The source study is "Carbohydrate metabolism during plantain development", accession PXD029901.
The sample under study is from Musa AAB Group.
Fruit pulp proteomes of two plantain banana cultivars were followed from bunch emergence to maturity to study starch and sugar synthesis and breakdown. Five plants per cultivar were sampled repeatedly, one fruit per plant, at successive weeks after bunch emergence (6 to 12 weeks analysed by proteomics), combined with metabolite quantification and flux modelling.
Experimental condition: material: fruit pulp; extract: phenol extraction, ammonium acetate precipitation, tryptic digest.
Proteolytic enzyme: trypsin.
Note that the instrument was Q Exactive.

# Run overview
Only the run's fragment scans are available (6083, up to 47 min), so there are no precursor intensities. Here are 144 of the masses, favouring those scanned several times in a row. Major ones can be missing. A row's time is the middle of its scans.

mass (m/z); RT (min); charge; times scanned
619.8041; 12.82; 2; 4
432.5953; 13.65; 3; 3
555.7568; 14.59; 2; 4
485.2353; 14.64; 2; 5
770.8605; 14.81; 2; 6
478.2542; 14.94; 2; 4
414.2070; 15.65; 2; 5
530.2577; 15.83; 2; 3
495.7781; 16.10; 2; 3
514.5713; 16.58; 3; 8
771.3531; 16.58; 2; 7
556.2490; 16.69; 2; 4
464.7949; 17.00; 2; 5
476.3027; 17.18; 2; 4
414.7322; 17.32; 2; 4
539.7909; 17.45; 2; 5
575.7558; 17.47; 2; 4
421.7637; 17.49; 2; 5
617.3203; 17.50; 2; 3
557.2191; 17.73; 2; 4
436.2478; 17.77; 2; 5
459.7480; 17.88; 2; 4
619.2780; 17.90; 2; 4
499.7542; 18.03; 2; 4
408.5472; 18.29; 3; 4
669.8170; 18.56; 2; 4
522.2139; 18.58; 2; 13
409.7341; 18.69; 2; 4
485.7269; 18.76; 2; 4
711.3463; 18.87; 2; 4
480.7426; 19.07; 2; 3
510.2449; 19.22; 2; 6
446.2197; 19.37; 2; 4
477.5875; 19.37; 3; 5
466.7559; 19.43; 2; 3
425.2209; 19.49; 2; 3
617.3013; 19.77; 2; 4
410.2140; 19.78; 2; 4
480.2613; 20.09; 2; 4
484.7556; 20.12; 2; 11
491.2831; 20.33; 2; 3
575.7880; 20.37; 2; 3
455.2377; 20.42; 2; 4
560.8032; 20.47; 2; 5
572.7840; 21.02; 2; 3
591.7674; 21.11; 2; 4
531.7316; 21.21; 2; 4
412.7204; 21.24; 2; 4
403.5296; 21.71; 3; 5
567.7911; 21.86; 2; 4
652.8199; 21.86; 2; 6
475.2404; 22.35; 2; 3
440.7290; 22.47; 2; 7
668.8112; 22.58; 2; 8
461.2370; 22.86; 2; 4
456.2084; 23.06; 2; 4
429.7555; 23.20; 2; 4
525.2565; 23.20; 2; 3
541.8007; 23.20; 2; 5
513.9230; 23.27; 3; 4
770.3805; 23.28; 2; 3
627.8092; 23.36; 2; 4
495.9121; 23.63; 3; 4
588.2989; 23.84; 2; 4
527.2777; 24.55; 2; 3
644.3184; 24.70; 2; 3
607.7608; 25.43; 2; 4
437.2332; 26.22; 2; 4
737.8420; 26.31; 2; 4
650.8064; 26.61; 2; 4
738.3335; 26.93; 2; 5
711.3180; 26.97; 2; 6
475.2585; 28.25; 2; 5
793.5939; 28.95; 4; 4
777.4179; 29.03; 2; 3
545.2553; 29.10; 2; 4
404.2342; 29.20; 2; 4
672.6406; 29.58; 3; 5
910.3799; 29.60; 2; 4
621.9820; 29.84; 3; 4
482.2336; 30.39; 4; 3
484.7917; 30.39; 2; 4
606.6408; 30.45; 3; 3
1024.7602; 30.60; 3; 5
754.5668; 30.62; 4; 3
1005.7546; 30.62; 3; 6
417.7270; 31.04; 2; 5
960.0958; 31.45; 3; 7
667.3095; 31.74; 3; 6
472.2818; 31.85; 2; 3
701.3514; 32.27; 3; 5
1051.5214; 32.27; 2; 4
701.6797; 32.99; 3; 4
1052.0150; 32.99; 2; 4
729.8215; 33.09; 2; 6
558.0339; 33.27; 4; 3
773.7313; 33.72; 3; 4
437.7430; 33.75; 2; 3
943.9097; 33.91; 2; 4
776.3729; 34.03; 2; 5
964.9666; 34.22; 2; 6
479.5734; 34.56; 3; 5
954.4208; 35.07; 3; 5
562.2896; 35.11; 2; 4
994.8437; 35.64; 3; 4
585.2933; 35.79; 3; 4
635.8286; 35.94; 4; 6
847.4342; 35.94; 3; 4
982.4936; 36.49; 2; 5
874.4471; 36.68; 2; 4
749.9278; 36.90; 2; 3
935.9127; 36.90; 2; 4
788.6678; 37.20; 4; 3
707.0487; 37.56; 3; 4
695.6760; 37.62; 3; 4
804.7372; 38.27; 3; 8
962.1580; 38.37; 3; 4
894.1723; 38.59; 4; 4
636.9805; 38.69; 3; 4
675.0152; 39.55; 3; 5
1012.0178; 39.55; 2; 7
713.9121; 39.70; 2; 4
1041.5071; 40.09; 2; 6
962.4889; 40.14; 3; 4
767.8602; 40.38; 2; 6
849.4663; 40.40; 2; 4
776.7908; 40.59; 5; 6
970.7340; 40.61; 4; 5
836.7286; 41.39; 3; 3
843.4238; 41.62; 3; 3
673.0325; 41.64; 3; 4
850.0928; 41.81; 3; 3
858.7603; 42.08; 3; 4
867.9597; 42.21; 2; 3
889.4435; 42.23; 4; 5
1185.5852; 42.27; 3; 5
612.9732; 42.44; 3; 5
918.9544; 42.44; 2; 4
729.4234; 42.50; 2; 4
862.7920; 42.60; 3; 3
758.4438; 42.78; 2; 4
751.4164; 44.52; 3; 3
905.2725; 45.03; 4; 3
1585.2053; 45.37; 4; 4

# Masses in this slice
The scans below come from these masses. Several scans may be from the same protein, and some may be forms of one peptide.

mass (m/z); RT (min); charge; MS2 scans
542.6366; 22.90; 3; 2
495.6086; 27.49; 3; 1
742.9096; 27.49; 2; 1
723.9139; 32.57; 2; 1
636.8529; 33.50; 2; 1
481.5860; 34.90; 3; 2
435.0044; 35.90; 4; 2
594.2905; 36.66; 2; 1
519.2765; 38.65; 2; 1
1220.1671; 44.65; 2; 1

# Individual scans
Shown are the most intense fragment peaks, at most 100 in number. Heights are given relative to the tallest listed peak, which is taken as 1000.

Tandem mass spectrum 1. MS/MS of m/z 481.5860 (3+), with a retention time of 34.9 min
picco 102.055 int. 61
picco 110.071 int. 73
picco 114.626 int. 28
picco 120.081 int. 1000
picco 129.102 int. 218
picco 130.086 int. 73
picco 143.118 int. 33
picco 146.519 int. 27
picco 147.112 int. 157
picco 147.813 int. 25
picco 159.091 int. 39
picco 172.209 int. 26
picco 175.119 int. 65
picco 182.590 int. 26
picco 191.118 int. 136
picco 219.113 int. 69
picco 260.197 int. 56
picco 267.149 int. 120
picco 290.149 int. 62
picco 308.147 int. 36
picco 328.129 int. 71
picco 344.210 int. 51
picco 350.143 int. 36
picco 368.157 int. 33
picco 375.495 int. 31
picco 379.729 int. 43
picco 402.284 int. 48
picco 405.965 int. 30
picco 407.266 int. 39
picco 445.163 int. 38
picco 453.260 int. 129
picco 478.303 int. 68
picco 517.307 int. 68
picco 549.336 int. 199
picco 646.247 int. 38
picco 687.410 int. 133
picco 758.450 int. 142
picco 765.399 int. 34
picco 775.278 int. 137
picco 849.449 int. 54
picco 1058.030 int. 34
Identified fragments: y1 175.12; y3 402.28; y4 517.31; y6 687.41; y6^2 344.21; y7 758.45; y7^2 379.73; y8^2 453.26; a1 102.06; internal FA-CO 191.12; internal FA 219.11; Imm-F 120.08
First choice: ENFFFAGIDKVR (confidence 99%)
Protein: 3-hydroxyacyl-[acyl-carrier-protein] dehydratase (GSMUA_290540.1, A0A804HR19, Musa acuminata)

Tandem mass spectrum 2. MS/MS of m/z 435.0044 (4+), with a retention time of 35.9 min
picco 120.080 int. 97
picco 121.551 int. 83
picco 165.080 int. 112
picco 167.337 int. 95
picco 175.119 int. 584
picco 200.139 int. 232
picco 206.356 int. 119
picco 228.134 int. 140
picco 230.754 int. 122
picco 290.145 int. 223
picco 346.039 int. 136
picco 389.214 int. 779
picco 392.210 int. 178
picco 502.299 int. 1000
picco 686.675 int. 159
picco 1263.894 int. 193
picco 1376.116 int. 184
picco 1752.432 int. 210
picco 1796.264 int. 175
Identified fragments: y1 175.12; y2 290.15; y3 389.21; y4 502.30; b2 228.13; a2 200.14; Imm-F 120.08
First choice: NILPHRFPFLLVDR (confidence 90%)
Protein: 3-hydroxyacyl-[acyl-carrier-protein] dehydratase (GSMUA_290540.1, A0A804HR19, Musa acuminata)

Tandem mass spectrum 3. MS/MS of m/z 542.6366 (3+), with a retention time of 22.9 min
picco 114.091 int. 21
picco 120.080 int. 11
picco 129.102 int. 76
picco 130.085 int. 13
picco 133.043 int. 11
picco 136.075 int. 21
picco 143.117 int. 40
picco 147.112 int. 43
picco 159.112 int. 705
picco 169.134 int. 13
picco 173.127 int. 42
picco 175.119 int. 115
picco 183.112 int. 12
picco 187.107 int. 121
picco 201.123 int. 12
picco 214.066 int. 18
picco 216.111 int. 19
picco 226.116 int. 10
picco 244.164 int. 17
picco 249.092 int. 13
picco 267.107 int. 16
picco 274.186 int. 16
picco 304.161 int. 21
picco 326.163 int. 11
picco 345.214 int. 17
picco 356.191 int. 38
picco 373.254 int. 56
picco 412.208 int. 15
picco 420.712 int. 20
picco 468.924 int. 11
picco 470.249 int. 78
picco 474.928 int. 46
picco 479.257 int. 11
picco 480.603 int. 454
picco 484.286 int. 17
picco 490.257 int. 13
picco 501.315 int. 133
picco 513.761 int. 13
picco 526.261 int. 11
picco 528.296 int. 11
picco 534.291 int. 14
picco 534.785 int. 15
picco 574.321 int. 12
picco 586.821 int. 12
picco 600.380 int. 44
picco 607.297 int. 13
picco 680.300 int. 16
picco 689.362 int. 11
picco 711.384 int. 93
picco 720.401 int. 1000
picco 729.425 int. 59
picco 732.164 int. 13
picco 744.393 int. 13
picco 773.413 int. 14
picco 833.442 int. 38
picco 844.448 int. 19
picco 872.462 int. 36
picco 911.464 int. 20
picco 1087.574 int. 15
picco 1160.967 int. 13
Identified fragments: y1 175.12; y2 274.19; y3 373.25; y4 501.32; y5 600.38; y6 729.43; y7 844.45; y9 1087.57; y12^2 720.40; y12^3 480.60; b2 187.11; b9^2 513.76; y4-NH3 484.29; a2 159.11
First choice: SVPVRKDDEVQVVR (confidence 99%)
Protein: (wild Malaysian banana) hypothetical protein (GSMUA_157420.1, A0A804JF37, Musa acuminata)

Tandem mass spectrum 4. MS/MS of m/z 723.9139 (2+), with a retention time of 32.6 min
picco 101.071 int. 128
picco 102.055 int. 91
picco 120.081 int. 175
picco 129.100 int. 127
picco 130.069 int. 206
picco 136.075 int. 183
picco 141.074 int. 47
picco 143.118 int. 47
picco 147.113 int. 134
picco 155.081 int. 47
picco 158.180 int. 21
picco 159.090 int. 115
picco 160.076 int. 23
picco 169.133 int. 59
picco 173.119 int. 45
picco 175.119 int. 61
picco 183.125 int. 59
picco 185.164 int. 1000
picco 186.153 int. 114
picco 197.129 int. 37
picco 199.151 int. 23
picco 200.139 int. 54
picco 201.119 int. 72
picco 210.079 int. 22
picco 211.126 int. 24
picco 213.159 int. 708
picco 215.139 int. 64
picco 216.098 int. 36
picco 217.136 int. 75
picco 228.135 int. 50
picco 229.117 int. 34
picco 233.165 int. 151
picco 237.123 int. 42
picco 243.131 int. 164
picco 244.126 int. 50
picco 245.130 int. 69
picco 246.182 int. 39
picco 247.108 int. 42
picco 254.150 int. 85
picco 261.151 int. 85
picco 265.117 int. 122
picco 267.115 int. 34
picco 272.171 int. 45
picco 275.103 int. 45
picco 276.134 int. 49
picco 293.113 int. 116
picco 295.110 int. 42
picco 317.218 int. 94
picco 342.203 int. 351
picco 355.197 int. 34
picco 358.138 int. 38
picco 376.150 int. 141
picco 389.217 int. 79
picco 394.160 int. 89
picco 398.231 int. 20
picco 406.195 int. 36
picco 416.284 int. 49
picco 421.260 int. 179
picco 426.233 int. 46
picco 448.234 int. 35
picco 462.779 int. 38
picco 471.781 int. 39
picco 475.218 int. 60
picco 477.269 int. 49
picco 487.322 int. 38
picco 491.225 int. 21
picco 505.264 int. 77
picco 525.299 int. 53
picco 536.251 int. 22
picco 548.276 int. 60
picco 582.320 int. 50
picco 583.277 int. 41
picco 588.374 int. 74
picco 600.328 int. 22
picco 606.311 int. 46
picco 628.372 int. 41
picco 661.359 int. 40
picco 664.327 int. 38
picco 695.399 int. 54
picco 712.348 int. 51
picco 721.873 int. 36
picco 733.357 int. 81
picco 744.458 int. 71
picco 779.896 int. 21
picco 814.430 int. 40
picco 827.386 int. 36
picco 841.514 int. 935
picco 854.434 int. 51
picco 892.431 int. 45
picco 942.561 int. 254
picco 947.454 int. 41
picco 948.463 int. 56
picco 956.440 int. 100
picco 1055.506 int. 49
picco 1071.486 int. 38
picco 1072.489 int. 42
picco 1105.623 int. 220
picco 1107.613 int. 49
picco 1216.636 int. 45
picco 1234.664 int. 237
Identified fragments: y1 147.11; y3 317.22; y4 416.28; y5 487.32; y6 588.37; y8 744.46; y9 841.51; y9^2 421.26; y10 942.56; y10^2 471.78; y11 1105.62; y12 1234.66; b2 213.16; b3 342.20; b4 505.26; b5 606.31; y10-H2O^2 462.78; a2 185.16; a4 477.27; internal PG 155.08; internal AVG 228.14; internal YT-CO 237.12; internal YT-H2O 247.11; internal PGV 254.15; internal YT 265.12; internal EY-H2O 275.10; internal EY 293.11; internal TPGV 355.20; internal EYT-H2O 376.15; internal EYT 394.16; internal IEY 406.20; internal PGVTA 426.23; internal PGVTAV 525.30; Imm-E 102.06; Imm-Y 136.08
First choice: VIEYTPGVTAVGIK (confidence 99%)
Protein: a variant or close relative of 3-hydroxyacyl-[acyl-carrier-protein] dehydratase (GSMUA_290540.1, A0A804HR19, Musa acuminata)

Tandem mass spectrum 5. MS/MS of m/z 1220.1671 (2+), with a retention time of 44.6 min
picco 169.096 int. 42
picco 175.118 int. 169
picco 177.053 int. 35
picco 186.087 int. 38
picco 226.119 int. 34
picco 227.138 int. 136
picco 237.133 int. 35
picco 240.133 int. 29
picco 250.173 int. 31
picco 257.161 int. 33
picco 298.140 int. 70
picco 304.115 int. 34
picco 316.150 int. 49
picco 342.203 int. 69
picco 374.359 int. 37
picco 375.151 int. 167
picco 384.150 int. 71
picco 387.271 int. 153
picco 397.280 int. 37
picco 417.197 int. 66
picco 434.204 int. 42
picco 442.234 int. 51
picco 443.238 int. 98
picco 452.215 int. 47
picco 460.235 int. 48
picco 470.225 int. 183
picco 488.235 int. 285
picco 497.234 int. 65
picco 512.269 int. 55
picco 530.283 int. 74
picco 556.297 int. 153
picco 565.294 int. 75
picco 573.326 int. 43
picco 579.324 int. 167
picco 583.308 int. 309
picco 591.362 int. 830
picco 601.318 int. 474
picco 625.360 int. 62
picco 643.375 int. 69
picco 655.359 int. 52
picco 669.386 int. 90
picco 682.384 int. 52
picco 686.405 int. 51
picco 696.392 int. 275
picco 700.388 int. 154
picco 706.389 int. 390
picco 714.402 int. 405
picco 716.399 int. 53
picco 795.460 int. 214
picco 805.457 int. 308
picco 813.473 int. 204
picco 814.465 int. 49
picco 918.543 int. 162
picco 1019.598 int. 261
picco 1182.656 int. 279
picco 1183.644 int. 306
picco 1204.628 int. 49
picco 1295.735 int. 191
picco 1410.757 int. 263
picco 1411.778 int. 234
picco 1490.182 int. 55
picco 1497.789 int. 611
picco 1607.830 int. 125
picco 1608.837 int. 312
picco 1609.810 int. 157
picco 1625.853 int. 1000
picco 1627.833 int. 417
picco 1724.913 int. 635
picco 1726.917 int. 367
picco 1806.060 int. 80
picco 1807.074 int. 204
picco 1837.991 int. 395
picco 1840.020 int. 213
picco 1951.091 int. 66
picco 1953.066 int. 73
Identified fragments: none
First choice: not identified

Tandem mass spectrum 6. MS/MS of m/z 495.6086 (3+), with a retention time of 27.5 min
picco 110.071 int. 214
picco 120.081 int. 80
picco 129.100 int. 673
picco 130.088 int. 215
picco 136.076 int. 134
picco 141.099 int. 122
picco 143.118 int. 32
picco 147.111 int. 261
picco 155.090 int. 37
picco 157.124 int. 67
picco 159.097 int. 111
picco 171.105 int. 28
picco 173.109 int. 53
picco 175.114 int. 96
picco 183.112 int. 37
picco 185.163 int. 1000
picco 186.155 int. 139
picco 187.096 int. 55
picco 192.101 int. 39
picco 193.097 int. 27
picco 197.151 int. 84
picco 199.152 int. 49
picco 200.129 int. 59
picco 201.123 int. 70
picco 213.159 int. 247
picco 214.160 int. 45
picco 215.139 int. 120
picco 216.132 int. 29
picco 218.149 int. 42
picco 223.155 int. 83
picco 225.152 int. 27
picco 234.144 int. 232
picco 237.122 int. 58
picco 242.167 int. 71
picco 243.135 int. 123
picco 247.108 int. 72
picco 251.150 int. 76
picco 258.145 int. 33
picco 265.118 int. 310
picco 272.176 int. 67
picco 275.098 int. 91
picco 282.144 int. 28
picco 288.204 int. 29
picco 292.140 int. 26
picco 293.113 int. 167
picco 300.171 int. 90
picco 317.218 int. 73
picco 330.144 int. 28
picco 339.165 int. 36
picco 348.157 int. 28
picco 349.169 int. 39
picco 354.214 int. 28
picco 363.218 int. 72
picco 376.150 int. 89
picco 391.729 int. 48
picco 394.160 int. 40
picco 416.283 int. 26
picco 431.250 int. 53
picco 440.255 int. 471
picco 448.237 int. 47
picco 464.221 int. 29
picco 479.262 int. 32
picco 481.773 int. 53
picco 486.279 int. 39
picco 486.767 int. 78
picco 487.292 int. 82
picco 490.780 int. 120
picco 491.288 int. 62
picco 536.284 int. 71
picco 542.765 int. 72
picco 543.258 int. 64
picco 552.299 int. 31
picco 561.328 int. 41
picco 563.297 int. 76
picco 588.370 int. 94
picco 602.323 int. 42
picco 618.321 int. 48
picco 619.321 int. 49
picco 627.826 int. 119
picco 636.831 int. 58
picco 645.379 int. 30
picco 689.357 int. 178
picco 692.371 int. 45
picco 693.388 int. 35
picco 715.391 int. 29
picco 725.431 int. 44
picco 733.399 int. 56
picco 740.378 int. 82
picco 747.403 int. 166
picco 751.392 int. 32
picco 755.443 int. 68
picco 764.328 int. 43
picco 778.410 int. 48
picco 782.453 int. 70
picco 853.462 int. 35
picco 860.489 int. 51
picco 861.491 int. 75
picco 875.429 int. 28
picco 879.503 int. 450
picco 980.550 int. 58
Identified fragments: y1 147.11; y3 317.22; y4 416.28; y6 588.37; y7 725.43; y7^2 363.22; y8 782.45; y8^2 391.73; y9 879.50; y9^2 440.26; y10 980.55; y10^2 490.78; y12^2 636.83; b2 213.16; y1-NH3 130.09; y7-H2O^2 354.21; y9-H2O 861.49; y9-H2O^2 431.25; y10-H2O^2 481.77; y12-H2O^2 627.83; a2 185.16; internal IE-CO 215.14; internal YT-CO 237.12; internal IE 243.14; internal YT-H2O 247.11; internal YT 265.12; internal PGH 292.14; internal EY 293.11; internal EYT-H2O 376.15; internal EYT 394.16; internal PGHTA 464.22; internal PGHTAV 563.30; Imm-H 110.07; Imm-Y 136.08
First choice: VIEYTPGHTAVGIK (confidence 99%)
Protein: 3-hydroxyacyl-[acyl-carrier-protein] dehydratase (GSMUA_290540.1, A0A804HR19, Musa acuminata)

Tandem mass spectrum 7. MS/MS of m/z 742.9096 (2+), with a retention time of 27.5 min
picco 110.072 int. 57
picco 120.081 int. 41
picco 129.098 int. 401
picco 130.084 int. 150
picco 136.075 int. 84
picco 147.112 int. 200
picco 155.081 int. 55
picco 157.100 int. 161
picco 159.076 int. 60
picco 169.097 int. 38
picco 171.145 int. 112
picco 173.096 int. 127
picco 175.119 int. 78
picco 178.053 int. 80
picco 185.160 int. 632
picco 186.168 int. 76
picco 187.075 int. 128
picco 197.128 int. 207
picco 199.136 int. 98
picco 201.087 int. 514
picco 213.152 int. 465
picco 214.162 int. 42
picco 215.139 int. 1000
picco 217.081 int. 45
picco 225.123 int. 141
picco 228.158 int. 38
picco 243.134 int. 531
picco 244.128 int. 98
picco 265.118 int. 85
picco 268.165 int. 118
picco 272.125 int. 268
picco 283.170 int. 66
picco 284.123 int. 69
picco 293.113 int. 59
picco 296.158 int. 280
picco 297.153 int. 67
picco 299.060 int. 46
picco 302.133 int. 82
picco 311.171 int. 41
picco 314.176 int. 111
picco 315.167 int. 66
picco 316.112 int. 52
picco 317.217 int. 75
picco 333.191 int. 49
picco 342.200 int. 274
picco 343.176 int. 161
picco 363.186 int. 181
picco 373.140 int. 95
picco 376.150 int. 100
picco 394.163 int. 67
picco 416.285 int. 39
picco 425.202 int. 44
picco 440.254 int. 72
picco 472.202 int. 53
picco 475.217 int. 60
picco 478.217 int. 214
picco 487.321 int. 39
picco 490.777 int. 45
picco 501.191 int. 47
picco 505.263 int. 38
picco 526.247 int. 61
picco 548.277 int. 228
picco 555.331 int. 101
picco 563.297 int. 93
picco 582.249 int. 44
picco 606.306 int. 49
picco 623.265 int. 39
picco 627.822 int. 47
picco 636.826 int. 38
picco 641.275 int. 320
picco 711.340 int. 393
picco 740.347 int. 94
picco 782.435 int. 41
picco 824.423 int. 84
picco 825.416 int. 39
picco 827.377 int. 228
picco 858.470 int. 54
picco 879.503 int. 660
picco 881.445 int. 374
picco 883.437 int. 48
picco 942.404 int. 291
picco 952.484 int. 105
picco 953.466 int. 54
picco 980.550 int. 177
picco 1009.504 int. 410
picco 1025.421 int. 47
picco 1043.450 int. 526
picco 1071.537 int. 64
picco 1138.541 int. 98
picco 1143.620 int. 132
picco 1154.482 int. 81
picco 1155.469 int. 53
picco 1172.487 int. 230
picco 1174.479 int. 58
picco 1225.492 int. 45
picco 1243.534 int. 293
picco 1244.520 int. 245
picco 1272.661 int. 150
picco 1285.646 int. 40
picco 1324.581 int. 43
Same neutral mass as scan 6, in a different charge state and at about the same time. The peaks in common include that scan's y1, y3, y4, y9, y9^2, y10, y10^2 and y12^2.
Identified fragments: y1 147.11; y3 317.22; y4 416.29; y5 487.32; y9 879.50; y9^2 440.25; y10 980.55; y10^2 490.78; y11 1143.62; y12 1272.66; y12^2 636.83; b3 342.20; b4 505.26; b5 606.31; y1-NH3 130.08; y11-H2O^2 563.30; y12-H2O^2 627.82; Imm-H 110.07; Imm-Y 136.08
First choice: VIEYTPGHTAVGIK (confidence 99%)
Protein: 3-hydroxyacyl-[acyl-carrier-protein] dehydratase (GSMUA_290540.1, A0A804HR19, Musa acuminata)

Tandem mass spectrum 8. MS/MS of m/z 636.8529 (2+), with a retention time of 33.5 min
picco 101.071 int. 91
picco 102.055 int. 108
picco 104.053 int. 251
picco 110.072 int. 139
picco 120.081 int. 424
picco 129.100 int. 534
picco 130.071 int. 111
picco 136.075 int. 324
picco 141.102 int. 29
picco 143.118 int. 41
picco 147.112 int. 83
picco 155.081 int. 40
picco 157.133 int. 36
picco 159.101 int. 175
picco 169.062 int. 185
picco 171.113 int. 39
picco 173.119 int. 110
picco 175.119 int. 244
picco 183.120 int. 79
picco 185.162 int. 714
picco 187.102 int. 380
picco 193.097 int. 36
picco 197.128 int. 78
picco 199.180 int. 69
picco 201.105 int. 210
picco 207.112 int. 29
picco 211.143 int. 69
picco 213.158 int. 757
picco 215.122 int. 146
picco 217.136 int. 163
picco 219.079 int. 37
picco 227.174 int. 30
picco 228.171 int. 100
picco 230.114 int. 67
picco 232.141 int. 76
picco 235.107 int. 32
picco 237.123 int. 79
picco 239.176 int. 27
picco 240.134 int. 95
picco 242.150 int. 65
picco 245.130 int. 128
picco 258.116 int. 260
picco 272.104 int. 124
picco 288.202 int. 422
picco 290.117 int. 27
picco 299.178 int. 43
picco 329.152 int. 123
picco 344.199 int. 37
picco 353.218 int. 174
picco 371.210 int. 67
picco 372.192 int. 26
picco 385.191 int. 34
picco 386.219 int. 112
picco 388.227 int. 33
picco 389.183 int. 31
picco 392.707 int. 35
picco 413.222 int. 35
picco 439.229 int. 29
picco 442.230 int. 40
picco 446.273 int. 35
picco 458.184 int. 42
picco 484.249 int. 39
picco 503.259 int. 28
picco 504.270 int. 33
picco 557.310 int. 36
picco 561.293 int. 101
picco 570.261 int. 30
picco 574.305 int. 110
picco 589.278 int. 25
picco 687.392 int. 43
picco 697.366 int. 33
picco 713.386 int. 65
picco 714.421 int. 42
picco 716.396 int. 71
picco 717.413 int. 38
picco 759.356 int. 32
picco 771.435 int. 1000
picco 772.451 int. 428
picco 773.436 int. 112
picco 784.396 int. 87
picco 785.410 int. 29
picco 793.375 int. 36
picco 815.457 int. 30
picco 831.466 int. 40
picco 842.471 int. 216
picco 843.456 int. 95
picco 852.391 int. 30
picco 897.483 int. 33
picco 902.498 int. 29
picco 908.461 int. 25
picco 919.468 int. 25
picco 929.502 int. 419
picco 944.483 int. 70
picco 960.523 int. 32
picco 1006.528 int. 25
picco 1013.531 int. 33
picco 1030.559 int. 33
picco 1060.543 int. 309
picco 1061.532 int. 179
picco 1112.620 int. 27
Identified fragments: y1 175.12; y2 288.20; y5 561.29; y7 771.44; y7^2 386.22; y8 842.47; y9 929.50; y10 1060.54; b2 213.16; b3 344.20; b4-H2O 413.22; a2 185.16; internal MSA-H2O 272.10; internal MSA 290.12; Imm-M 104.05
First choice: VLMSAPLSADLR (confidence 99%)
Protein: (wild Malaysian banana) hypothetical protein (GSMUA_157420.1, A0A804JF37, Musa acuminata)

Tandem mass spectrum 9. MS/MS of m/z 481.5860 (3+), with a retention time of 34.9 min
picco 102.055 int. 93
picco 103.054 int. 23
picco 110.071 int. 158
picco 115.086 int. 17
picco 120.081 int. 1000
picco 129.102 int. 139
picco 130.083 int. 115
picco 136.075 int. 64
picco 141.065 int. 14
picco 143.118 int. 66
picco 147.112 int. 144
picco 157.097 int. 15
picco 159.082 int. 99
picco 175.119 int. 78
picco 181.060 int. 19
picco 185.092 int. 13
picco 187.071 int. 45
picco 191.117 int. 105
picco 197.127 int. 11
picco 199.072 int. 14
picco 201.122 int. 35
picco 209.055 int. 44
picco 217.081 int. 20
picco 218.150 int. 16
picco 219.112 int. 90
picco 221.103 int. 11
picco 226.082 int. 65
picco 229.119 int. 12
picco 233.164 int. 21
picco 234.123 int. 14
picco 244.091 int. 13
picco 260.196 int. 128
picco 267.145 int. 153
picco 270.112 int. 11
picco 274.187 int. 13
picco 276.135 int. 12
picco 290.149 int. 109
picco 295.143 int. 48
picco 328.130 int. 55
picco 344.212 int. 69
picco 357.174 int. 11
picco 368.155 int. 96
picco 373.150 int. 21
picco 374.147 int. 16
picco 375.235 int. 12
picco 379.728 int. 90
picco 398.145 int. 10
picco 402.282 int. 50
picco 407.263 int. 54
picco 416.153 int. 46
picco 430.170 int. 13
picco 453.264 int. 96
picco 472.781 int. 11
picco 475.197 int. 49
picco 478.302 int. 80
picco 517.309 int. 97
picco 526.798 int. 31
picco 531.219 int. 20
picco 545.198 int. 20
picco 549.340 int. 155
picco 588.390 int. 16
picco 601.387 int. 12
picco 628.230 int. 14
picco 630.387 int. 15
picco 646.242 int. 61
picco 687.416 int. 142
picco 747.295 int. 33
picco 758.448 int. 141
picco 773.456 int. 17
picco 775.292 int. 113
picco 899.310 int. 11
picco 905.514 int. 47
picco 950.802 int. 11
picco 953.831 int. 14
Same precursor as scan 1 and at about the same time. Recurring here: scan 1's y1, y3, y4, y6, y6^2, y7, y7^2 and y8^2.
Identified fragments: y1 175.12; y2 274.19; y3 402.28; y4 517.31; y5 630.39; y6 687.42; y6^2 344.21; y7 758.45; y7^2 379.73; y8 905.51; y8^2 453.26; y9^2 526.80; b2 244.09; b2-H2O 226.08; b3-H2O 373.15; a1 102.06; internal FA-CO 191.12; internal ID-CO 201.12; internal FA 219.11; internal ID 229.12; internal FAG 276.14; internal FF 295.14; internal AGID 357.17; Imm-F 120.08
First choice: ENFFFAGIDKVR (confidence 99%)
Protein: 3-hydroxyacyl-[acyl-carrier-protein] dehydratase (GSMUA_290540.1, A0A804HR19, Musa acuminata)

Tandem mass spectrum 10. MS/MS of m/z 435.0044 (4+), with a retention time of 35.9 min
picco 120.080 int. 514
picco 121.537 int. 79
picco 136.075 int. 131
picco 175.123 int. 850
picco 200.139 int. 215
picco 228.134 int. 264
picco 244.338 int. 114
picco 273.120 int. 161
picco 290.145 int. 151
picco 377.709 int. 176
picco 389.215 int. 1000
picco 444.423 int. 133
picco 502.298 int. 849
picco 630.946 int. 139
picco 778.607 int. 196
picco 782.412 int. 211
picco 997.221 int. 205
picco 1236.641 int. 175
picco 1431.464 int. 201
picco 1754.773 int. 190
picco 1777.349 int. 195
The same precursor as scan 2 and at about the same time. Recurring here: that scan's b2, y2, y3 and y4.
Identified fragments: y2 290.15; y3 389.22; y4 502.30; b2 228.13; y2-NH3 273.12; a2 200.14; internal PHRFPF 782.41; Imm-F 120.08
First choice: NILPHRFPFLLVDR (confidence 90%)
Protein: 3-hydroxyacyl-[acyl-carrier-protein] dehydratase (GSMUA_290540.1, A0A804HR19, Musa acuminata)

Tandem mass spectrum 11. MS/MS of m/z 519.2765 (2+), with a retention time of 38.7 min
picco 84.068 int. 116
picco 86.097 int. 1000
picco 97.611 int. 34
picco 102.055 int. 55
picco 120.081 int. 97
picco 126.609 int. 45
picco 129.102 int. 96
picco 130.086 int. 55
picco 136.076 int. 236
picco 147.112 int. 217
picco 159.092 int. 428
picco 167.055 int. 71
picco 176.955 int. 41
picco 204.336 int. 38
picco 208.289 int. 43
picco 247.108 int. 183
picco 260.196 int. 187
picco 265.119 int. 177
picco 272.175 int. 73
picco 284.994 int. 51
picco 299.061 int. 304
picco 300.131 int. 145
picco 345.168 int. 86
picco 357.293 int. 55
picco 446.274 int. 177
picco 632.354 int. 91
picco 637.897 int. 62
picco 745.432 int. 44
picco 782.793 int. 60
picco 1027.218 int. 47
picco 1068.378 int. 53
Identified fragments: y1 147.11; y2 260.20; y3 446.27; y4 632.35; y5 745.43; y1-H2O 129.10; y1-NH3 130.09; a1 102.06; a2 265.12; Imm-L/I 86.10; Imm-Y 136.08; Imm-W 159.09
First choice: EYLWWLK (confidence 95%)
Protein: (wild Malaysian banana) hypothetical protein (GSMUA_123560.1, A0A804IQS7, Musa acuminata)

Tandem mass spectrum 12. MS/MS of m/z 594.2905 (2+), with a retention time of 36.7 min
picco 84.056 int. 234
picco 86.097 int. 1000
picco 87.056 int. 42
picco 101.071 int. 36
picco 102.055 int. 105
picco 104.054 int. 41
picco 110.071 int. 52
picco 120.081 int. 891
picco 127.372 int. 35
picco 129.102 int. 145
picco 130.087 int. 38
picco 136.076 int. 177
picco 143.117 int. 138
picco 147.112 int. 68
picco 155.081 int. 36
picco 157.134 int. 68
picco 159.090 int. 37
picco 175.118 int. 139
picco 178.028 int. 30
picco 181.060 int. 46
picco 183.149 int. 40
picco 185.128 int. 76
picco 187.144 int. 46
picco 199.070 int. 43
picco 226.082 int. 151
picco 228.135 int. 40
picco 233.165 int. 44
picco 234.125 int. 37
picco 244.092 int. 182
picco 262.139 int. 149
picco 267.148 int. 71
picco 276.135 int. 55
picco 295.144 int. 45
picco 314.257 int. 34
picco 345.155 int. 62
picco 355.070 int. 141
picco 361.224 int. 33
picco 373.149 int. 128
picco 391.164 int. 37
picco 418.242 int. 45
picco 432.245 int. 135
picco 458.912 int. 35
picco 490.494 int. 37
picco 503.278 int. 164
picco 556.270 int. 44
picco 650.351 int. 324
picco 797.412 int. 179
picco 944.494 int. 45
Relative to scan 1, this peptide measures about 255.17 Da lighter. Moved by the same mass: that scan's y3 to 147.11 (y1 here), y4 to 262.14 (y2 here), y6 to 432.25 (y4 here), y7 to 503.28 (y5 here).
Identified fragments: y1 147.11; y2 262.14; y4 432.25; y5 503.28; y6 650.35; y7 797.41; y8 944.49; b2 244.09; b3 391.16; y1-H2O 129.10; y1-NH3 130.09; b2-H2O 226.08; b3-H2O 373.15; a1 102.06; internal FF-CO 267.15; internal FAG 276.14; internal FF 295.14; Imm-L/I 86.10; Imm-N 87.06; Imm-F 120.08
First choice: ENFFFAGIDK (confidence 99%)
Protein: 3-hydroxyacyl-[acyl-carrier-protein] dehydratase (GSMUA_290540.1, A0A804HR19, Musa acuminata)

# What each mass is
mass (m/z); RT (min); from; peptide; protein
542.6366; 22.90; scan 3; SVPVRKDDEVQVVR; (wild Malaysian banana) hypothetical protein (A0A804JF37)
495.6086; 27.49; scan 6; VIEYTPGHTAVGIK; 3-hydroxyacyl-[acyl-carrier-protein] dehydratase (A0A804HR19)
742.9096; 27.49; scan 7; VIEYTPGHTAVGIK; 3-hydroxyacyl-[acyl-carrier-protein] dehydratase (A0A804HR19)
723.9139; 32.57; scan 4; VIEYTPGVTAVGIK; a variant or close relative of 3-hydroxyacyl-[acyl-carrier-protein] dehydratase (A0A804HR19)
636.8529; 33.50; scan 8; VLMSAPLSADLR; (wild Malaysian banana) hypothetical protein (A0A804JF37)
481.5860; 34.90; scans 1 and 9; ENFFFAGIDKVR; 3-hydroxyacyl-[acyl-carrier-protein] dehydratase (A0A804HR19)
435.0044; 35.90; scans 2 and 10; NILPHRFPFLLVDR; 3-hydroxyacyl-[acyl-carrier-protein] dehydratase (A0A804HR19)
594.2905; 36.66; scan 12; ENFFFAGIDK; 3-hydroxyacyl-[acyl-carrier-protein] dehydratase (A0A804HR19)
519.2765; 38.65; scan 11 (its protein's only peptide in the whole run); EYLWWLK; (wild Malaysian banana) hypothetical protein (A0A804IQS7) (rests on one peptide)
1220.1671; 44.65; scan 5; unlabelled; -

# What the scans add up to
- Scans 1, 2, 4, 6, 7, 9, 10 and 12: 5 peptides of 3-hydroxyacyl-[acyl-carrier-protein] dehydratase (GSMUA_290540.1, A0A804HR19, Musa acuminata) or of its close relatives.
- Scans 3 and 8: 2 peptides of (wild Malaysian banana) hypothetical protein (GSMUA_157420.1, A0A804JF37, Musa acuminata). These scans cover residues 28-39 and 46-59 of its 159 residues.